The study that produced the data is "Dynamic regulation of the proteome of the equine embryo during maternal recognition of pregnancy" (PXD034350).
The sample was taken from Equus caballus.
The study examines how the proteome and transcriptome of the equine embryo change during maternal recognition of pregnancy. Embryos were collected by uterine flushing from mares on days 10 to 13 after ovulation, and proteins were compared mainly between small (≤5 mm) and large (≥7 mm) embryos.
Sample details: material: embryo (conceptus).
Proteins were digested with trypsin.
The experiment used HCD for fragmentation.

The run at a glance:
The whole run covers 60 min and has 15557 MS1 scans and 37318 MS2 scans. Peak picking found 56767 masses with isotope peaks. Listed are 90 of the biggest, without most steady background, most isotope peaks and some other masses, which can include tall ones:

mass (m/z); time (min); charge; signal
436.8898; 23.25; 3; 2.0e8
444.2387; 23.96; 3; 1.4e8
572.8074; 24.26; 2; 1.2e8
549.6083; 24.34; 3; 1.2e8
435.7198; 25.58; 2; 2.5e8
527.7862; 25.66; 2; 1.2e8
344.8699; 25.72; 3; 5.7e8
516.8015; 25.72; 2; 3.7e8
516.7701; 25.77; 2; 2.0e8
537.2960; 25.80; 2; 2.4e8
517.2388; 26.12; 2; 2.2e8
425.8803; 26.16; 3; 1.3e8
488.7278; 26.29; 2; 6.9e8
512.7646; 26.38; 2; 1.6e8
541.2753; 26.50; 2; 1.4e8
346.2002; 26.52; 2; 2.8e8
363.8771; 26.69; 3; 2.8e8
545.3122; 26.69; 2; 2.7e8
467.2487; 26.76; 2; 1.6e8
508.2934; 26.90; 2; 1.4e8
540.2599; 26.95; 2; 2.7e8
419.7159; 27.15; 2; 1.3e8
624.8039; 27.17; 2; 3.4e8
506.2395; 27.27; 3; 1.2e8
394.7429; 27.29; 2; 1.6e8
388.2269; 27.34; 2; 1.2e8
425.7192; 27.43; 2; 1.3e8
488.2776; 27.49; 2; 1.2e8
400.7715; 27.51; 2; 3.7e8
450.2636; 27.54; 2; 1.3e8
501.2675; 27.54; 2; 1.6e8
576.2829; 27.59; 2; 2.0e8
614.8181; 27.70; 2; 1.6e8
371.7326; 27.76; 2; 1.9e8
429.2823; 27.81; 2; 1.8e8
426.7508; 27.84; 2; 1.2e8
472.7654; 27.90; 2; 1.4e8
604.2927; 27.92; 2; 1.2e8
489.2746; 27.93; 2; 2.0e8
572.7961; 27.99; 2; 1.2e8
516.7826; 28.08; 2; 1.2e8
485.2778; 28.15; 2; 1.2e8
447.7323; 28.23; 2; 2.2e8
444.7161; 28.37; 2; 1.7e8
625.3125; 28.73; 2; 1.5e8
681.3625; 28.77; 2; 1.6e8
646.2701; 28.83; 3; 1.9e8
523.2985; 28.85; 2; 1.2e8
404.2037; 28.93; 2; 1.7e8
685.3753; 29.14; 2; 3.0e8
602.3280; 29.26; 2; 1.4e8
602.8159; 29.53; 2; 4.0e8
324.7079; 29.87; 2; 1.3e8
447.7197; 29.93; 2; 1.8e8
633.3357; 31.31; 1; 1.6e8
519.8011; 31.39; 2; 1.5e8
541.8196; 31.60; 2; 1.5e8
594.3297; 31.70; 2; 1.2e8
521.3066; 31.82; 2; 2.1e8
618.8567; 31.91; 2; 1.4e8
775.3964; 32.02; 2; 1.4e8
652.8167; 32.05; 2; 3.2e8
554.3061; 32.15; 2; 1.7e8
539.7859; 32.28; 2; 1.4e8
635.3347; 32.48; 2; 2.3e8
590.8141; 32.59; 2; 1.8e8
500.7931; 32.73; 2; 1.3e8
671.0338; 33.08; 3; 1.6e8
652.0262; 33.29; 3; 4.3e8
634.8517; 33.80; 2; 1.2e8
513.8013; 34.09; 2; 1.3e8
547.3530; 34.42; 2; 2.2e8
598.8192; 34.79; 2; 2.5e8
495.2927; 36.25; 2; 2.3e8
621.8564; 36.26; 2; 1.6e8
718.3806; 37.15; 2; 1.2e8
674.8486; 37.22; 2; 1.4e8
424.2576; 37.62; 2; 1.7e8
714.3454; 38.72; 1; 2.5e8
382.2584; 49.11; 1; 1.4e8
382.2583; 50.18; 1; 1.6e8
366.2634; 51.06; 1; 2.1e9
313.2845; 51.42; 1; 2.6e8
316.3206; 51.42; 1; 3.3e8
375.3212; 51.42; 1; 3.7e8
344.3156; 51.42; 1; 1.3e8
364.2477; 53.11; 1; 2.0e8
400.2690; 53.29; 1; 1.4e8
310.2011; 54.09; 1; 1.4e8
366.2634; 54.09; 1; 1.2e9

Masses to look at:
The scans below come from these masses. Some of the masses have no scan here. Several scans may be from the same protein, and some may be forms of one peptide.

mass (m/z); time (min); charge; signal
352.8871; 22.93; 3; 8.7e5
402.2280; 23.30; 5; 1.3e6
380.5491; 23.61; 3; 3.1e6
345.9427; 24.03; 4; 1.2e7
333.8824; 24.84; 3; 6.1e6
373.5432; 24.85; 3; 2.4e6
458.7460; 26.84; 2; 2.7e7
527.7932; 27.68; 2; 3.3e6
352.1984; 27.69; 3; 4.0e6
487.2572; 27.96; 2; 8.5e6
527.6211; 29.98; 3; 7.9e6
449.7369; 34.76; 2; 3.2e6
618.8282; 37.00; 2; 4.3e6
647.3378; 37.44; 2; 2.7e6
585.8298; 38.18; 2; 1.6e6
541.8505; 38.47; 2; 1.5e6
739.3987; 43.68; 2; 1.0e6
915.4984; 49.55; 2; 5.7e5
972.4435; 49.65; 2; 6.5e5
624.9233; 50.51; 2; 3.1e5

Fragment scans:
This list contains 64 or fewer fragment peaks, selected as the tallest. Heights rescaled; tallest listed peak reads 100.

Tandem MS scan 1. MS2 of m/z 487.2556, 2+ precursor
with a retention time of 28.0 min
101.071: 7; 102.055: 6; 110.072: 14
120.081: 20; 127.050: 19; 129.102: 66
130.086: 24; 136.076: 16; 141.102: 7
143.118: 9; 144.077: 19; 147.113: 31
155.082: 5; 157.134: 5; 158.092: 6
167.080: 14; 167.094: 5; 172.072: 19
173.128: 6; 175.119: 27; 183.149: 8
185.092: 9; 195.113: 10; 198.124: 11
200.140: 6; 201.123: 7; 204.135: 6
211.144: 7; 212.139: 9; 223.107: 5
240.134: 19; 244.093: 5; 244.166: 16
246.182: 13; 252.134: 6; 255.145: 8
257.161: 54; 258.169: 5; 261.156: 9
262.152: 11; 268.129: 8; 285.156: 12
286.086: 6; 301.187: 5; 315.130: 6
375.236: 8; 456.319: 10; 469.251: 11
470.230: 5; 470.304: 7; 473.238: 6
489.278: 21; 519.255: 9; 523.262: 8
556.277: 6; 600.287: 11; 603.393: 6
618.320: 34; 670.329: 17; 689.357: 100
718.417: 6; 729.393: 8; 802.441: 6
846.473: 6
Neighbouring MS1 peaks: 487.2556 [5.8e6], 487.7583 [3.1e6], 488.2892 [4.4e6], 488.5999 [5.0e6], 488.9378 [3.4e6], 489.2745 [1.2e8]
Top candidate: [Carbamidomethyl]-NLAENISR [strong, 85%]
Source protein: Alpha-1,4 glucan phosphorylase (PYGB, F6ZD04)
Peaks accounted for:
102.055  E immonium
144.077  a_1
158.092  y_1-NH3
172.072  b_1
175.119  y_1
257.161  a_2
262.152  y_2
268.129  b_2-NH3
285.156  b_2
315.130  int AEN
375.236  y_3
489.278  y_4
618.320  y_5
689.357  y_6
802.441  y_7

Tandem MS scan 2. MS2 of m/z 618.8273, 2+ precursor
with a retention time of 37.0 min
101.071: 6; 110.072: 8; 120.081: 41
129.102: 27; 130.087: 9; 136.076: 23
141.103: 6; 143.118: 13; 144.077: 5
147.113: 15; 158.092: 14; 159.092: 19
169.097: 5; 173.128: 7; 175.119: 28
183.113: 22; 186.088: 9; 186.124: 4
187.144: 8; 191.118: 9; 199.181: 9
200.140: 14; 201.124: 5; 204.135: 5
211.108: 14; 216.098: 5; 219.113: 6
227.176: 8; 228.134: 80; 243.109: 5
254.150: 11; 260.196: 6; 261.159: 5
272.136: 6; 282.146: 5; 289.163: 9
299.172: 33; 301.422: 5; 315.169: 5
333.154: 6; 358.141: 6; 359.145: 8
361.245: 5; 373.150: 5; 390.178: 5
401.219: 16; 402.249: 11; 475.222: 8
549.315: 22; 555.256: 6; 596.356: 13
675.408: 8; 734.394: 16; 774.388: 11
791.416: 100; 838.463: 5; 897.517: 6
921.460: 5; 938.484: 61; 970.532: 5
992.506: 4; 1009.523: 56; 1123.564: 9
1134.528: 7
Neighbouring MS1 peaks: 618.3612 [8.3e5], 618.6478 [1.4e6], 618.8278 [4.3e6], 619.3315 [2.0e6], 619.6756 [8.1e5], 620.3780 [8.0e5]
Top candidate: LNAFGNAFLNR [very strong, 99%]
Source protein: EH domain-containing protein 1 (EHD1, F6U2W9)
Peaks accounted for:
120.081  F immonium
158.092  y_1-NH3
175.119  y_1
186.088  int NA
191.118  int AF-CO
200.140  a_2
211.108  b_2-NH3
219.113  int AF
228.134  b_2
243.109  int GNA
261.159  int FL
272.136  y_2-NH3
282.146  b_3-NH3
289.163  y_2
299.172  b_3
333.154  int NAF
390.178  int NAFG
402.249  y_3
549.315  y_4
734.394  y_6
774.388  y_7-NH3
791.416  y_7
921.460  y_8-NH3
938.484  y_8
1009.523  y_9
1123.564  y_10

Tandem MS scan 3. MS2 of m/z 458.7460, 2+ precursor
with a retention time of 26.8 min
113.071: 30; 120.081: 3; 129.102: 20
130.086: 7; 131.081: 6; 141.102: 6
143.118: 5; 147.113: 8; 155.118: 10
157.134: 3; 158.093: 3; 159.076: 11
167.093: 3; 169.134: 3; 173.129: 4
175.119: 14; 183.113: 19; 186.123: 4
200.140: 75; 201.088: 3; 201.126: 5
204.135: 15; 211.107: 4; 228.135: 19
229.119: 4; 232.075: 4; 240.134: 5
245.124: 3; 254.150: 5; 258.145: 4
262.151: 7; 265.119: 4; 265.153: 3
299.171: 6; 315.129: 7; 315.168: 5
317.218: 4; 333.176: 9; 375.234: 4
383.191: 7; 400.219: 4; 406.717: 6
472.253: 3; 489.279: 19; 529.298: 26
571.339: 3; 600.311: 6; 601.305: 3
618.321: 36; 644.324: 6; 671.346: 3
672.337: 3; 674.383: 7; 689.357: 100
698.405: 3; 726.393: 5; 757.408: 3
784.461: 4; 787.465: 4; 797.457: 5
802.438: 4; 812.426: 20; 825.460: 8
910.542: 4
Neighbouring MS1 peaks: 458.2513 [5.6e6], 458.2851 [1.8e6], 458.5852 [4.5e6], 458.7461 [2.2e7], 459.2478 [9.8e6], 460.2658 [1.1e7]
Relative to scan 1, the neutral mass is about 57.02 Da lighter. Recurring here: scan 1's y_1, y_2, y_3, y_4, y_5, y_6 and y_7. Shifted by that mass: that scan's b_2 to 228.135.
Top candidate: NLAENISR [very strong, 99%]
Source protein: Alpha-1,4 glucan phosphorylase (PYGB, F6ZD04)
Peaks accounted for:
158.093  y_1-NH3
175.119  y_1
200.140  a_2
201.088  int AE
211.107  b_2-NH3
228.135  b_2
245.124  y_2-NH3
262.151  y_2
299.171  b_3
315.129  int AEN
315.168  int NIS
375.234  y_3
472.253  y_4-NH3
489.279  y_4
600.311  y_5-H2O
618.321  y_5
671.346  y_6-H2O
672.337  y_6-NH3
689.357  y_6
802.438  y_7

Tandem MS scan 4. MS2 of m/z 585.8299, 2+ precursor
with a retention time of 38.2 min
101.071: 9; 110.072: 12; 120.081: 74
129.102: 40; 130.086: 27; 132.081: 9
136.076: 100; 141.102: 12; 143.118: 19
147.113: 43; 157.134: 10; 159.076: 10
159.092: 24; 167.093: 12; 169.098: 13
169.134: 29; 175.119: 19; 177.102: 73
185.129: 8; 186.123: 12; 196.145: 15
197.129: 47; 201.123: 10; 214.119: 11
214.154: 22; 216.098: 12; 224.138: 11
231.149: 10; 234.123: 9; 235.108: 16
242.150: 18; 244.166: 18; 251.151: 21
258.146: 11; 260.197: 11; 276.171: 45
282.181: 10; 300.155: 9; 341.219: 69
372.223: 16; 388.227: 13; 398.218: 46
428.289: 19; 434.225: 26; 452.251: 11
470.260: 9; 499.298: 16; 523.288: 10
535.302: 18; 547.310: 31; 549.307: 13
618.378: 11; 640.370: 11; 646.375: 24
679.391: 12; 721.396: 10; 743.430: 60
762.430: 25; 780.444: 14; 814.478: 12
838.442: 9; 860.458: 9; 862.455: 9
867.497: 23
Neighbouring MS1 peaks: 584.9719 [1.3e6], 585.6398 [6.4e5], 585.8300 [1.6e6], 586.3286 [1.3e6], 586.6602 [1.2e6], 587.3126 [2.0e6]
Top candidate: [Carbamidomethyl]-FVNLGIEPPK [moderate, 70%]
Source protein: 26S proteasome regulatory subunit 7 (PSMC2, A0A3Q2KTE7), if the peptide is right
Peaks accounted for:
120.081  F immonium
129.102  y_1-H2O
130.086  y_1-NH3
147.113  y_1
177.102  a_1
244.166  y_2
276.171  a_2
300.155  int GIE
341.219  y_3
452.251  y_4-H2O
470.260  y_4
640.370  y_6
867.497  y_8

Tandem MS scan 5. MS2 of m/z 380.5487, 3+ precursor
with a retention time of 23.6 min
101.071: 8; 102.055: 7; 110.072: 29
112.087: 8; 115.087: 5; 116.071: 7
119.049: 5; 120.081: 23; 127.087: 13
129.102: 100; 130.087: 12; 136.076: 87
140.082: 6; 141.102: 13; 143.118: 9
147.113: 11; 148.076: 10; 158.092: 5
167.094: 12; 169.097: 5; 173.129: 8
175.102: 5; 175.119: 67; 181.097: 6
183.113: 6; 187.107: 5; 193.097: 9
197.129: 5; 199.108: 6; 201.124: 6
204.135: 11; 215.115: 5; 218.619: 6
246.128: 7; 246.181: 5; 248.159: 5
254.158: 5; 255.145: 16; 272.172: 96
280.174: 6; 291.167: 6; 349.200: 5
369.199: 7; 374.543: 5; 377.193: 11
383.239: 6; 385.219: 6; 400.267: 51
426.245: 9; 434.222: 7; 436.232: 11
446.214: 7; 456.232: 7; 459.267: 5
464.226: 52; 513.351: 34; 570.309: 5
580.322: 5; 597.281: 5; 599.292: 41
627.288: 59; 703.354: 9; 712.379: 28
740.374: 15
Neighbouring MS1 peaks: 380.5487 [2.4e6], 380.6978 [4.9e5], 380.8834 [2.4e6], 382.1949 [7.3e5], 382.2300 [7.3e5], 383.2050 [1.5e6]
Top candidate: [Carbamidomethyl]-RYSYLKPR [moderate, 70%]
Source protein: Solute carrier family 49 member 3 (SLC49A3, F7AES0), if the peptide is right
Peaks accounted for:
112.087  R-NH3 immonium
136.076  Y immonium
158.092  y_1-NH3
175.119  y_1
255.145  y_2-NH3
272.172  y_2
349.200  a_2
374.543  precursor-H2O+++
377.193  b_2
383.239  y_3-NH3
400.267  y_3
436.232  a_3
446.214  b_3-H2O
464.226  b_3
513.351  y_4
599.292  a_4
627.288  b_4
712.379  a_5
740.374  b_5

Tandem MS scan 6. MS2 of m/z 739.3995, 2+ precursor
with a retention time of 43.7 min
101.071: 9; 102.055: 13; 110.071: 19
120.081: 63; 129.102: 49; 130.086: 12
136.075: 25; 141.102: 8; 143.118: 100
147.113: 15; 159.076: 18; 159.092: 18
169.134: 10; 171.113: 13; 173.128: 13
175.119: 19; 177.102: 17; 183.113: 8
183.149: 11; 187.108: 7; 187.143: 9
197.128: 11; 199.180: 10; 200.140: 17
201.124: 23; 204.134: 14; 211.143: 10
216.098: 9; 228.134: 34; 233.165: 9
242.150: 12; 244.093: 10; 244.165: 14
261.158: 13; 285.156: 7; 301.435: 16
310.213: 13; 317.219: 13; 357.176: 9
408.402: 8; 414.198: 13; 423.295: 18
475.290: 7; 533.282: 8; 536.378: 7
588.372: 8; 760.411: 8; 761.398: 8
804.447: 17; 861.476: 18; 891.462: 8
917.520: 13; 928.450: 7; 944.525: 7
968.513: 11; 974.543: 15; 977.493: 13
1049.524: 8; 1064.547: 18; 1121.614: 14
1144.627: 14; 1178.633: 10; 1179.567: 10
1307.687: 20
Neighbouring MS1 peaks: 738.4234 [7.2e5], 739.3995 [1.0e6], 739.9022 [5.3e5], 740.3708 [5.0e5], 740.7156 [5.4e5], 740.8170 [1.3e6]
Top candidate: [Carbamidomethyl]-IGEGFLTDLSQLK [strong, 85%]
Source protein: Alpha-1,4 glucan phosphorylase (PYGB, F6ZD04)
Peaks accounted for:
101.071  Q immonium
102.055  E immonium
120.081  F immonium
129.102  y_1-H2O
130.086  y_1-NH3
143.118  a_1
147.113  y_1
171.113  b_1
200.140  a_2
228.134  b_2
244.093  int GEG
357.176  b_3
414.198  b_4
475.290  y_4
588.372  y_5
804.447  y_7
917.520  y_8
1121.614  y_10
1307.687  y_12

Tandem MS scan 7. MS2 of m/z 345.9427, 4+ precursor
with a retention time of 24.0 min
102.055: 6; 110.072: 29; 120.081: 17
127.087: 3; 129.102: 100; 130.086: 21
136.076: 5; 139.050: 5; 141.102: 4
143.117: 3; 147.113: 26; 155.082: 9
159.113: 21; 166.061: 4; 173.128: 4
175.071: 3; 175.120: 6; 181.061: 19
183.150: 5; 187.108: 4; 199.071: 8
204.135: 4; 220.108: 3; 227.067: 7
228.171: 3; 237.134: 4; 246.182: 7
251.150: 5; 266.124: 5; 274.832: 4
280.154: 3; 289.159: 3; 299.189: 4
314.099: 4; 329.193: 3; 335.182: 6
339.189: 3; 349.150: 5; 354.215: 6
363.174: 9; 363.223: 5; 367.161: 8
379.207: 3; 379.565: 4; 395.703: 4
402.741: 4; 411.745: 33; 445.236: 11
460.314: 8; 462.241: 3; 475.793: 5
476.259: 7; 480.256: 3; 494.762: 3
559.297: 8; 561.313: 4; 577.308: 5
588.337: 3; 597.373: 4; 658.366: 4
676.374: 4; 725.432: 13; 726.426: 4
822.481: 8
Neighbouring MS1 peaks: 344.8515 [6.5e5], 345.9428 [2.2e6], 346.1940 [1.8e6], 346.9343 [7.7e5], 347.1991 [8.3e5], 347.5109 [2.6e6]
Top candidate: EDSVKPGAHLTVK [very strong, 99%]
Source protein: Heterogeneous nuclear ribonucleoprotein A3 (HNRNPA3, A0A9L0SG96)
Peaks accounted for:
102.055  a_1
110.072  H immonium
129.102  y_1-H2O
130.086  y_1-NH3
147.113  y_1
227.067  b_2-H2O
228.171  y_2-H2O
246.182  y_2
266.124  int GAH
274.832  y_8+++
299.189  y_5++
314.099  b_3-H2O
354.215  y_7-H2O++
363.223  y_7++
379.207  int GAHL
379.565  y_11+++
402.741  y_8-H2O++
411.745  y_8++
460.314  y_4
475.793  y_9++
476.259  int PGAHL
577.308  int PGAHLT
597.373  y_5
725.432  y_7
822.481  y_8

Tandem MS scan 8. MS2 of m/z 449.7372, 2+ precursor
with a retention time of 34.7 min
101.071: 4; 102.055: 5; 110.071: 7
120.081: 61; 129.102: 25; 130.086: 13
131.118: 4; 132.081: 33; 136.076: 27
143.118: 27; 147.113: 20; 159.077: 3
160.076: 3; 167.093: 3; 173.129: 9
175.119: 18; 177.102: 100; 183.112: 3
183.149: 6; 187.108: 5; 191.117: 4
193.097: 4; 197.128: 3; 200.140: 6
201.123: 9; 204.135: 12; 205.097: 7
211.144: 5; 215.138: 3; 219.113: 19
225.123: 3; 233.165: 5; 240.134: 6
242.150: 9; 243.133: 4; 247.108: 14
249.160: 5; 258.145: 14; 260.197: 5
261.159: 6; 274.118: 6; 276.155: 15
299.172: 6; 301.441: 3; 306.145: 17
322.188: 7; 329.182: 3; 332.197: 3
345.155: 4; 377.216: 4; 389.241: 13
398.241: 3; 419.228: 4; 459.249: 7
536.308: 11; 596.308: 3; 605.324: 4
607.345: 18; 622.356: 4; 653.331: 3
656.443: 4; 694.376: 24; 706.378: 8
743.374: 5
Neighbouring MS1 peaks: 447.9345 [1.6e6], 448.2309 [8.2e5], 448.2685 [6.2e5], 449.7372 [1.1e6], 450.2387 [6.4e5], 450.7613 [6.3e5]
Top candidate: [Carbamidomethyl]-FSAFLEK [strong, 90%]
Source protein: Alpha-1,4 glucan phosphorylase (PYGB, F6ZD04)
Peaks accounted for:
102.055  E immonium
120.081  F immonium
129.102  y_1-H2O
130.086  y_1-NH3
147.113  y_1
159.077  int SA
177.102  a_1
191.117  int AF-CO
205.097  b_1
215.138  int LE-CO
219.113  int AF
225.123  int LE-H2O
233.165  int FL-CO
243.133  int LE
258.145  y_2-H2O
261.159  int FL
274.118  b_2-H2O
276.155  y_2
306.145  int SAF
332.197  int AFL
345.155  b_3-H2O
389.241  y_3
419.228  int SAFL
536.308  y_4
607.345  y_5
694.376  y_6

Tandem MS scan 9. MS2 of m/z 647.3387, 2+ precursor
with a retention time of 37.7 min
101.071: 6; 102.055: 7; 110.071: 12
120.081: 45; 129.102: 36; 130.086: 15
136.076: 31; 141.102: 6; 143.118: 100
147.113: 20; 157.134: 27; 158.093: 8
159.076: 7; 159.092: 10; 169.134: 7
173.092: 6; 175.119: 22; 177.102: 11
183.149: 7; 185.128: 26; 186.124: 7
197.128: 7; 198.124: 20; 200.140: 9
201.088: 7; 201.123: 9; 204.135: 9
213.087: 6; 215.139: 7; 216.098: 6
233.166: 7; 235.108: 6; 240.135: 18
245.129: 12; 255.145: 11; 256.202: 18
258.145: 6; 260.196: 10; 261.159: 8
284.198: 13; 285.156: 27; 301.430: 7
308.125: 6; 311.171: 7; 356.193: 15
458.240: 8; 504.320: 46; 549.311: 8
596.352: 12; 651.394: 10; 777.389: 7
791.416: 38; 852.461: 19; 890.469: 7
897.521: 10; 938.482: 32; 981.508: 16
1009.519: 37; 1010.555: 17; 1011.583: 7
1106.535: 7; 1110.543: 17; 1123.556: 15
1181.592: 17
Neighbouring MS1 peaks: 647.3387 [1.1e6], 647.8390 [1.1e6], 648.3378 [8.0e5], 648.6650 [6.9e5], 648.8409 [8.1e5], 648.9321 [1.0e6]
Compared with scan 2, the neutral mass is about 57.02 Da heavier. Shared peaks include that scan's y_1, y_4, y_7, y_8, y_9 and y_10. Moved by the same mass: that scan's b_2 to 285.156, b_3 to 356.193.
Top candidate: [Carbamidomethyl]-LNAFGNAFLNR [strong, 85%]
Source protein: EH domain-containing protein 1 (EHD1, F6U2W9)
Peaks accounted for:
120.081  F immonium
143.118  a_1
158.093  y_1-NH3
175.119  y_1
285.156  b_2
356.193  b_3
549.311  y_4
791.416  y_7
938.482  y_8
1009.519  y_9
1106.535  y_10-NH3
1123.556  y_10

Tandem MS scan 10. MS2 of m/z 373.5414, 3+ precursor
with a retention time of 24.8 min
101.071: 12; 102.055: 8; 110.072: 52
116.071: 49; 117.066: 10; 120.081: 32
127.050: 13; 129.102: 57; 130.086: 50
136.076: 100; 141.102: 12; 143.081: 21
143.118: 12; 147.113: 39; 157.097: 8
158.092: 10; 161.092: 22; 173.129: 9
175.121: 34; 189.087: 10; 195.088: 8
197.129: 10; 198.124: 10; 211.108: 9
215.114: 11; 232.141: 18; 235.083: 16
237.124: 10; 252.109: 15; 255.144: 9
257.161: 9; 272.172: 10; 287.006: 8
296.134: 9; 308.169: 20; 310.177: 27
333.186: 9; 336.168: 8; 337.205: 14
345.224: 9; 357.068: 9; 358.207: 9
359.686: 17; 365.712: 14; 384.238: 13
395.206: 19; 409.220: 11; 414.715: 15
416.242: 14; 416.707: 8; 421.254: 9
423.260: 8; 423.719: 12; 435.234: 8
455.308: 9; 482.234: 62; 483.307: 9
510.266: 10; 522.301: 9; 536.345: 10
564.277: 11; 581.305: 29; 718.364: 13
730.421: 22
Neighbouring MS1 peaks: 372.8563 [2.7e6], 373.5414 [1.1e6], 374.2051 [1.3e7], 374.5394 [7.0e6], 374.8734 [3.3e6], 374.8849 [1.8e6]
Top candidate: STVTGHLIYK [strong, 90%]
Source protein: Tr-type G domain-containing protein (A0A9L0T336)
Peaks accounted for:
110.072  H immonium
129.102  y_1-H2O
130.086  y_1-NH3
136.076  Y immonium
147.113  y_1
161.092  a_2
189.087  b_2
296.134  int TGH
308.169  int GHL
310.177  y_2
337.205  y_5++
365.712  y_6++
395.206  int VTGH
409.220  int TGHL
416.242  y_7++
421.254  int GHLI
423.260  y_3
536.345  y_4
730.421  y_6

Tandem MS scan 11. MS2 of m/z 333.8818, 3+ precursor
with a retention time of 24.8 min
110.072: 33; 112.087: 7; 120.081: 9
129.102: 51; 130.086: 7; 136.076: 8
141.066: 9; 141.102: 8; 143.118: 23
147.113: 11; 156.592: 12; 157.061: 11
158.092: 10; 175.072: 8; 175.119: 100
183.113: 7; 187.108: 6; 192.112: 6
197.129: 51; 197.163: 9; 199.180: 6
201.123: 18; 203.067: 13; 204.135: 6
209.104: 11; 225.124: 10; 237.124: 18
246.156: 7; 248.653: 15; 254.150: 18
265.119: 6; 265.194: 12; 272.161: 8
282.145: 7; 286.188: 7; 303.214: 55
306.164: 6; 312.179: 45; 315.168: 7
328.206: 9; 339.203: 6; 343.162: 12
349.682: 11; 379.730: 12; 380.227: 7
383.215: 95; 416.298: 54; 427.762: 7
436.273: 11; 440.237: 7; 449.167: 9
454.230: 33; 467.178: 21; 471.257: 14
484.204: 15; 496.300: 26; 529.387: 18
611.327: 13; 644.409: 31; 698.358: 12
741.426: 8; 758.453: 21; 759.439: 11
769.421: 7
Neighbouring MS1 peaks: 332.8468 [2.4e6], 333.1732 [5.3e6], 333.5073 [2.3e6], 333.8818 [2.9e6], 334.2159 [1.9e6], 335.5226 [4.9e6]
Top candidate: KLNDLIKR [very strong, 99%]
Source protein: EH domain-containing protein 1 (EHD1, F6U2W9)
Peaks accounted for:
112.087  R-NH3 immonium
158.092  y_1-NH3
175.119  y_1
265.194  y_4++
286.188  y_2-NH3
303.214  y_2
328.206  precursor-NH3+++
339.203  b_3-NH3
343.162  int LND
379.730  y_6++
416.298  y_3
427.762  y_7-NH3++
436.273  y_7++
454.230  b_4-NH3
471.257  b_4
529.387  y_4
644.409  y_5
741.426  y_6-NH3
758.453  y_6

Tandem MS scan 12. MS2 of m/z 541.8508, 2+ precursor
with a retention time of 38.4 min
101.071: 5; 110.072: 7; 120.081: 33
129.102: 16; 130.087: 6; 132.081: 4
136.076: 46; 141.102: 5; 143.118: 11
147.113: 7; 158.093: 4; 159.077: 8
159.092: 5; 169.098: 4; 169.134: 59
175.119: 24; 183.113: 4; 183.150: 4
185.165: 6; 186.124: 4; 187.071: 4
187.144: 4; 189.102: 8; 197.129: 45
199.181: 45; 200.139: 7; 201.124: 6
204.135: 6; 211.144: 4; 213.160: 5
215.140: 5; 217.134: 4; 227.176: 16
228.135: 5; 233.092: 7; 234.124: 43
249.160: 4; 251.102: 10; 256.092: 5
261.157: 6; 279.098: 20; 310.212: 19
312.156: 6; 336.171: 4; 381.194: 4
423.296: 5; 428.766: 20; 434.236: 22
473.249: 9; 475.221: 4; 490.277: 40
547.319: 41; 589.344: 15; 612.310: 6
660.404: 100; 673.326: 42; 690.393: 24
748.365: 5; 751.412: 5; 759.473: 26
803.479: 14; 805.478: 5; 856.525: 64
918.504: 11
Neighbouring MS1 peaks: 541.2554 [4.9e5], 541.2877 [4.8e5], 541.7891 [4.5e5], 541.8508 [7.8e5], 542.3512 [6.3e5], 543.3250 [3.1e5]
Top candidate: LLPVLLSTAR [very strong, 99%]
Source protein: Importin 4 (IPO4, F6Q4X9)
Peaks accounted for:
158.093  y_1-NH3
175.119  y_1
199.181  a_2
227.176  b_2
310.212  int LPV
423.296  b_4
428.766  y_8++
434.236  y_4
547.319  y_5
660.404  y_6
759.473  y_7
856.525  y_8

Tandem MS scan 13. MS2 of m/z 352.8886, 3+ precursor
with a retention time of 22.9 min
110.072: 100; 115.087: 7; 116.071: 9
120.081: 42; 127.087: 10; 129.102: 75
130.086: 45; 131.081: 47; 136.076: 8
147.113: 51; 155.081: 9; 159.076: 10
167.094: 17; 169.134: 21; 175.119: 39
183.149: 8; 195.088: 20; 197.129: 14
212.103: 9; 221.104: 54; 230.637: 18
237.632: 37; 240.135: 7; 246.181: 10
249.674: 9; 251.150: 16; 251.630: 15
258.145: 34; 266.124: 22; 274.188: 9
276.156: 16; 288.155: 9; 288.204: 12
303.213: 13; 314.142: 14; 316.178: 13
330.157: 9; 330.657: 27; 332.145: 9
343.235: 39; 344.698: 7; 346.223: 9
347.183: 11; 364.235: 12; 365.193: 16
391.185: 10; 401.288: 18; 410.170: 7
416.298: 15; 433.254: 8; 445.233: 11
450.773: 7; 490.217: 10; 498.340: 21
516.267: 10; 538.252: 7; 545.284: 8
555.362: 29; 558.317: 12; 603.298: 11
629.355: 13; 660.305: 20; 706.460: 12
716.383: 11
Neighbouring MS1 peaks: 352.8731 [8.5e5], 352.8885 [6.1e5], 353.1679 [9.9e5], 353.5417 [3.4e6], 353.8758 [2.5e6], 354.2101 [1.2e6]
Top candidate: KLND[Carbamidomethyl]LIKR [very weak, 25%]
Source protein: EH domain-containing protein 1 (EHD1, F6U2W9), if the peptide is right
Peaks accounted for:
175.119  y_1
303.213  y_2
416.298  y_3
433.254  b_7-NH3++

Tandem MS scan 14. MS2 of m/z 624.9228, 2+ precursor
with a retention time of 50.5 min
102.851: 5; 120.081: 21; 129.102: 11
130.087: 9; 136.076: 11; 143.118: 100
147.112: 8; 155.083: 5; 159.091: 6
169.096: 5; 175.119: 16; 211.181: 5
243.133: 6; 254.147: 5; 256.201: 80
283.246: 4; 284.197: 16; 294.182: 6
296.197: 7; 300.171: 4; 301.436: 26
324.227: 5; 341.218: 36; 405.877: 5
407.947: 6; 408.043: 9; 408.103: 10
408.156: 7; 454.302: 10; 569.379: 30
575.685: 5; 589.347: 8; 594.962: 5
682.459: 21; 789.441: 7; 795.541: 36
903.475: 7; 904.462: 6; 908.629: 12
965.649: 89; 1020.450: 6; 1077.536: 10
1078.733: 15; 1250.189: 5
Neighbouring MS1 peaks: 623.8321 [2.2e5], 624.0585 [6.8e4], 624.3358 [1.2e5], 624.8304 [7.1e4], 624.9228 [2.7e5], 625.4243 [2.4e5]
Top candidate: [Carbamidomethyl]-LLGLLLPLLAR [strong, 85%]
Source protein: Importin 4 (IPO4, F6Q4X9)
Peaks accounted for:
143.118  a_1
175.119  y_1
256.201  a_2
284.197  b_2
324.227  int LLP
341.218  b_3
454.302  b_4
569.379  y_5
682.459  y_6
795.541  y_7
908.629  y_8
965.649  y_9
1078.733  y_10

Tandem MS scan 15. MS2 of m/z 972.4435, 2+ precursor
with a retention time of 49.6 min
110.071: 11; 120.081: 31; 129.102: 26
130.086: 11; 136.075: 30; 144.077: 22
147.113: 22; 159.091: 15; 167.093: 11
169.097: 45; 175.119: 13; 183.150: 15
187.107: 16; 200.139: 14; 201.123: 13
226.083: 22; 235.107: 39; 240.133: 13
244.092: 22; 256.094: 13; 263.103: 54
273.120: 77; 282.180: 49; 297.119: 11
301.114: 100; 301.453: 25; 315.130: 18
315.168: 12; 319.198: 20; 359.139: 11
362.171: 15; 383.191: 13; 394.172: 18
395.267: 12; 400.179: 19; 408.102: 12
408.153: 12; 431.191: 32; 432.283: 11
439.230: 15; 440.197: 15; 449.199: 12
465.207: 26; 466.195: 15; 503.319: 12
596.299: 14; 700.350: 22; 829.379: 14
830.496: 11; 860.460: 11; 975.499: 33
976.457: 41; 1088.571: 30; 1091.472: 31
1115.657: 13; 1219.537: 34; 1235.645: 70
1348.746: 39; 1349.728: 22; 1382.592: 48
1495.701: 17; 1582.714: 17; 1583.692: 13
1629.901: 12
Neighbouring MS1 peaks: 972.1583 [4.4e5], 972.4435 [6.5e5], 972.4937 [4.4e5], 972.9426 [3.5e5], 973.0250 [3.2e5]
Top candidate: DFVSLYQDFENFYTR [very strong, 99%]
Source protein: serine C-palmitoyltransferase (SPTLC2, A0A3Q2I622)
Peaks accounted for:
120.081  F immonium
136.075  Y immonium
175.119  y_1
235.107  a_2
263.103  b_2
362.171  b_3
431.191  b_4-H2O
439.230  y_3
449.199  b_4
700.350  y_5
829.379  y_6
976.457  y_7
1091.472  y_8
1219.537  y_9
1382.592  y_10
1495.701  y_11
1582.714  y_12
Likely also present: ENAPAIIFIDEIDAIATK, 2+, precursor 972.52. Ions: y_1 147.113, b_2 244.092, b_3 315.130, y_3 319.198, y_4 432.283, y_5 503.319, y_9 975.499, y_11 1235.645, y_15 1629.901

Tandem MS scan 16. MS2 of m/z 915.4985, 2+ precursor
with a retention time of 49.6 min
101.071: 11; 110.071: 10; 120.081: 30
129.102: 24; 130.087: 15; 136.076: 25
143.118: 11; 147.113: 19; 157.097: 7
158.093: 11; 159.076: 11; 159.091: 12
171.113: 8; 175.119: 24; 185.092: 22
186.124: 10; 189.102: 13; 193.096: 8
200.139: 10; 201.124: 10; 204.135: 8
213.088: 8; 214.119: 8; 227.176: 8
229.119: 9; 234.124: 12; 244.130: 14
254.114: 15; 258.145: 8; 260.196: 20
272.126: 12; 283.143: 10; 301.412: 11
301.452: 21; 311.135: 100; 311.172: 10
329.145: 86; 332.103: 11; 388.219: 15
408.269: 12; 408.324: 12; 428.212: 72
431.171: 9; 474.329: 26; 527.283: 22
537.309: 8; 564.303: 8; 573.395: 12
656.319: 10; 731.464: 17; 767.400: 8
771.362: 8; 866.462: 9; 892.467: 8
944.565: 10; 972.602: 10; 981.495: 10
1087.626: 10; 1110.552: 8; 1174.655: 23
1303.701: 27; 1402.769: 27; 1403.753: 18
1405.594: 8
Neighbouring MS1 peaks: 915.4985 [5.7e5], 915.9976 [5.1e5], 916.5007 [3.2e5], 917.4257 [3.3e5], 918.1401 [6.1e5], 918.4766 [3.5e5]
Top candidate: [Acetyl]-AASGVVESDLQSAVTLLK [very strong, 99%]
Source protein: Neuroguidin (NGDN, A0A9L0R2M8)
Peaks accounted for:
101.071  Q immonium
129.102  y_1-H2O
130.087  y_1-NH3
143.118  int AV-CO
147.113  y_1
157.097  a_2
159.076  int AS
171.113  int AV
185.092  b_2
201.124  int VT
227.176  int LL
229.119  int VE
244.130  a_3
254.114  b_3-H2O
258.145  int SAV
260.196  y_2
272.126  b_3
311.135  b_4-H2O
329.145  b_4
428.212  b_5
474.329  y_4
527.283  b_6
573.395  y_5
656.319  b_7
731.464  y_7
972.602  y_9
1087.626  y_10
1174.655  y_11
1303.701  y_12
1402.769  y_13

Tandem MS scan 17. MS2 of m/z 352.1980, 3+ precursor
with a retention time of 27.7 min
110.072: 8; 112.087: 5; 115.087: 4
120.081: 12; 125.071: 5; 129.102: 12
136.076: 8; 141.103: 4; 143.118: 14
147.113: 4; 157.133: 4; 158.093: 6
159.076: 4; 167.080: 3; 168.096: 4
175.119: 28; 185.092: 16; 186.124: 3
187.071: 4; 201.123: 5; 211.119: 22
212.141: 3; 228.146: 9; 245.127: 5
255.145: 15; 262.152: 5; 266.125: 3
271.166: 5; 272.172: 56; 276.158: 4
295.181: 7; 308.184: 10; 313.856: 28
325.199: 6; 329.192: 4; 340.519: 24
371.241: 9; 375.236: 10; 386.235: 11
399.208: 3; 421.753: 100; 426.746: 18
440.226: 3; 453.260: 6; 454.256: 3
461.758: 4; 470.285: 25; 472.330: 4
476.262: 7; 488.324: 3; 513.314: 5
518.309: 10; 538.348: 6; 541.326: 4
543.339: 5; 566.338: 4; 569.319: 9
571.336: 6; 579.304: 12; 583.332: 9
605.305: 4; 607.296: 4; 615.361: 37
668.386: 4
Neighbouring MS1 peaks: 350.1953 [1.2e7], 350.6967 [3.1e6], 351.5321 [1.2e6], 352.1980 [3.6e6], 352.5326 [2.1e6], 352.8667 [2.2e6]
Top candidate: DPARPFVPR [very strong, 99%]
Source protein: Alpha-1,4 glucan phosphorylase (PYGB, F6ZD04)
Peaks accounted for:
112.087  R-NH3 immonium
120.081  F immonium
158.093  y_1-NH3
175.119  y_1
185.092  a_2
186.124  y_3++
228.146  int AR
245.127  int PF
255.145  y_2-NH3
272.172  y_2
308.184  y_5++
313.856  y_8+++
325.199  int PAR
371.241  y_3
386.235  y_6++
421.753  y_7++
440.226  b_4
470.285  y_8++
518.309  y_4
569.319  int PARPF
615.361  y_5
668.386  int PARPFV

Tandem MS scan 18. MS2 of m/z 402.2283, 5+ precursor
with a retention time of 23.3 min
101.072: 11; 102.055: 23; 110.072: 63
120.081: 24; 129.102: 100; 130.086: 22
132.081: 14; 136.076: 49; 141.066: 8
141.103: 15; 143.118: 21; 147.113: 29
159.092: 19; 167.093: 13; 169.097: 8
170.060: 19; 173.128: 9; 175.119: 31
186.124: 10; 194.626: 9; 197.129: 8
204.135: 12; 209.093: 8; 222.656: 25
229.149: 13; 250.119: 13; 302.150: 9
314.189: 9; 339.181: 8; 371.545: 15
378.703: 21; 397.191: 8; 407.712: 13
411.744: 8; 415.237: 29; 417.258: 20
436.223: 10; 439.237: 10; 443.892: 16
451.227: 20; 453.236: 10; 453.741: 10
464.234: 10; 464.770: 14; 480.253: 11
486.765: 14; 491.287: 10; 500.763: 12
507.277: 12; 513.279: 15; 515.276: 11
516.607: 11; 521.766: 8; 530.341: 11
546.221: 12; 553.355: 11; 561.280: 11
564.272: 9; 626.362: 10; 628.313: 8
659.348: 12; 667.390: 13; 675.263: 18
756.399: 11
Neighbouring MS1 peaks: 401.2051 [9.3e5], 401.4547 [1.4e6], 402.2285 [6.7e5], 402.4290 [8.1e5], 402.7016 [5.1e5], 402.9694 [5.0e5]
Top candidate: RAVSREDSVK[Carbamidomethyl]PGAHLTVK [very weak, 20%] / [Carbamidomethyl]-RAVSREDSVKPGAHLTVK [very weak, 5%] / RAVSREDSVKPGAH[Carbamidomethyl]LTVK [very weak, 5%]
Too few site-determining ions to place the modification firmly.
Source protein: Heterogeneous nuclear ribonucleoprotein A3 (HNRNPA3, A0A9L0SG96), if the peptide is right
Peaks accounted for (best match):
102.055  E immonium
110.072  H immonium
129.102  y_1-H2O
130.086  y_1-NH3
147.113  y_1
407.712  b_7++
411.744  y_8++
451.227  b_8++
500.763  b_9++
516.607  b_14+++

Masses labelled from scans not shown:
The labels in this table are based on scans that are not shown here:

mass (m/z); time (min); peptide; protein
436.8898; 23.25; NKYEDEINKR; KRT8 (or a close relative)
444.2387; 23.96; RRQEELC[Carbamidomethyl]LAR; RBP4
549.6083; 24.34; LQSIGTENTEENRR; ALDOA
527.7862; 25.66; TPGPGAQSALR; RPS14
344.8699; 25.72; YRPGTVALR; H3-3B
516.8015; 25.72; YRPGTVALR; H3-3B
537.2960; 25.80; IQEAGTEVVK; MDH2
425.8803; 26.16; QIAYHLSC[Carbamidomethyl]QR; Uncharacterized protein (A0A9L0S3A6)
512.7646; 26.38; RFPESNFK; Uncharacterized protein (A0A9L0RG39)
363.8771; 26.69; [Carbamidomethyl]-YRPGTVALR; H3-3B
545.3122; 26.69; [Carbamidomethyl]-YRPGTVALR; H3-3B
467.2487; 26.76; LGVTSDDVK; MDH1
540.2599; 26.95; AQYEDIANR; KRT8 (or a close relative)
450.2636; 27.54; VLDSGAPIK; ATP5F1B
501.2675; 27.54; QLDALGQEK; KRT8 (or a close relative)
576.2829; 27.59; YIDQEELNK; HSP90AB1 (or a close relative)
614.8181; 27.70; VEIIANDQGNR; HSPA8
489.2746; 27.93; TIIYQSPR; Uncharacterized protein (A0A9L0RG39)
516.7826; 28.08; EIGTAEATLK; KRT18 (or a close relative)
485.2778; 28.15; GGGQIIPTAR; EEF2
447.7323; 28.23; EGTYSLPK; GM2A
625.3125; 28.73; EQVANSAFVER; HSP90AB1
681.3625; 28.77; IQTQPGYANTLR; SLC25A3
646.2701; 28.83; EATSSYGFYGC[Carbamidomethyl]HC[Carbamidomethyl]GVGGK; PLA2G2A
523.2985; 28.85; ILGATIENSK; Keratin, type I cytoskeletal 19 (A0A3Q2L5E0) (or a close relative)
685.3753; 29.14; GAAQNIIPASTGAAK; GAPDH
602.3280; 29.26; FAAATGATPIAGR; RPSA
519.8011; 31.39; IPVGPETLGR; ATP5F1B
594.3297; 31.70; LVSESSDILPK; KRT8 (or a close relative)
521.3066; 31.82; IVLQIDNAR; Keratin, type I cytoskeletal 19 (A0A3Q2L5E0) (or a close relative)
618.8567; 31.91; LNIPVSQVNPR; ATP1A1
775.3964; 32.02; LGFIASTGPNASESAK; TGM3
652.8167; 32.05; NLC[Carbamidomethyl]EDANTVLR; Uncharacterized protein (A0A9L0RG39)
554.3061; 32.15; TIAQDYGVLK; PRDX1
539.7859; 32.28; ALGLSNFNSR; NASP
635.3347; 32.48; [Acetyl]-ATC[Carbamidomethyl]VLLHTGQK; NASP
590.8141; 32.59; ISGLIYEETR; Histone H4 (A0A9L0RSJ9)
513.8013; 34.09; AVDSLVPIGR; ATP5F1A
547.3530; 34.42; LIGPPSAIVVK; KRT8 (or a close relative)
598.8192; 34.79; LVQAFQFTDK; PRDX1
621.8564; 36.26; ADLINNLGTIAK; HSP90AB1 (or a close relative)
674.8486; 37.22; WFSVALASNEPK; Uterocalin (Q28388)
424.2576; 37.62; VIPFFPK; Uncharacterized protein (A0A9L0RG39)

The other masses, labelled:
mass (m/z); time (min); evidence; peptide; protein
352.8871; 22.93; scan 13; KLND[Carbamidomethyl]LIKR (only a guess); EHD1, if the peptide is right
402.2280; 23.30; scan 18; RAVSREDSVK[Carbamidomethyl]PGAHLTVK (only a guess); HNRNPA3, if the peptide is right
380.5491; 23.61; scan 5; [Carbamidomethyl]-RYSYLKPR (uncertain); SLC49A3, if the peptide is right
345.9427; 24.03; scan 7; EDSVKPGAHLTVK; HNRNPA3
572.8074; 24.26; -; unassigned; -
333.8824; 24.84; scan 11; KLNDLIKR; EHD1
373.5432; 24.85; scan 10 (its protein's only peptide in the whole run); STVTGHLIYK; Tr-type G domain-containing protein (A0A9L0T336) (rests on one peptide)
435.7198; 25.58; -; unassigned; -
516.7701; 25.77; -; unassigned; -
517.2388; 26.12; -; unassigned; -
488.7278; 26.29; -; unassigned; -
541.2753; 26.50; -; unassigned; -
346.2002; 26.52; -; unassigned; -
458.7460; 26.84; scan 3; NLAENISR; PYGB
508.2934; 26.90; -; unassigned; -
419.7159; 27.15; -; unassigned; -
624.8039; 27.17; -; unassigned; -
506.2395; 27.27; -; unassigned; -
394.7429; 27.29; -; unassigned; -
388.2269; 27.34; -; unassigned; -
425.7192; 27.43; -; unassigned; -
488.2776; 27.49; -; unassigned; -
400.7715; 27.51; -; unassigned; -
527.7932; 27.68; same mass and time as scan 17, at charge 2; DPARPFVPR; PYGB
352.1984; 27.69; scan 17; DPARPFVPR; PYGB
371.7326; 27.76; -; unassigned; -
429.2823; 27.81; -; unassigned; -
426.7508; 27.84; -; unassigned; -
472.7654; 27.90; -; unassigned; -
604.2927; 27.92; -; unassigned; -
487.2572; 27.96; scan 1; [Carbamidomethyl]-NLAENISR; PYGB
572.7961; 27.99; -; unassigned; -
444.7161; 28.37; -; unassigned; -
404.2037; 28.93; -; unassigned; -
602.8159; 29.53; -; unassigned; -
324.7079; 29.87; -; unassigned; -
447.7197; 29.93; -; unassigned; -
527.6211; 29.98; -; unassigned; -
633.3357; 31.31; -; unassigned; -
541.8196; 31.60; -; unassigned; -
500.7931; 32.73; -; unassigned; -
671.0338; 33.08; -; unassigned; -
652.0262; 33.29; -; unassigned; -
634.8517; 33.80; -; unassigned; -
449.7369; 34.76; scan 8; [Carbamidomethyl]-FSAFLEK; PYGB
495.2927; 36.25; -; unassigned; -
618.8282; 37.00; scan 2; LNAFGNAFLNR; EHD1
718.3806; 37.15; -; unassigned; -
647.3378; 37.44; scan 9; [Carbamidomethyl]-LNAFGNAFLNR; EHD1
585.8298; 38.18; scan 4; [Carbamidomethyl]-FVNLGIEPPK (uncertain); PSMC2, if the peptide is right
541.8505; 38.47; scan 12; LLPVLLSTAR; IPO4
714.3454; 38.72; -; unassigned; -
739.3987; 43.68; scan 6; [Carbamidomethyl]-IGEGFLTDLSQLK; PYGB
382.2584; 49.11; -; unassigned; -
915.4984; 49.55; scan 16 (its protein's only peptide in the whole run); [Acetyl]-AASGVVESDLQSAVTLLK; NGDN (rests on one peptide)
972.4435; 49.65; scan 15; DFVSLYQDFENFYTR; SPTLC2
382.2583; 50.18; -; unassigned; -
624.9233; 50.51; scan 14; [Carbamidomethyl]-LLGLLLPLLAR; IPO4
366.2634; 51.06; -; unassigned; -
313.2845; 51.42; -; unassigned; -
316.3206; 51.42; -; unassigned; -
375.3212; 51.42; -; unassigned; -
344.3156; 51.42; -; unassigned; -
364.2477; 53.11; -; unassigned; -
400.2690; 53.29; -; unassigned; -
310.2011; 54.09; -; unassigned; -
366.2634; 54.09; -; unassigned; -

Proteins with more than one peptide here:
- Scans 1, 3, 6, 8 and 17: 4 peptides of Alpha-1,4 glucan phosphorylase (PYGB, F6ZD04). These scans cover residues 271-278, 508-520, 546-552 and 594-602 of its 843 residues.
- Scans 2, 9 and 11: 2 peptides of EH domain-containing protein 1 (EHD1, F6U2W9). These scans cover residues 142-152 and 310-317 of its 551 residues. Scan 13 may belong here too.
- Scans 12 and 14: 2 peptides of Importin 4 (IPO4, F6Q4X9). These scans cover residues 870-879 and 911-921 of its 1051 residues.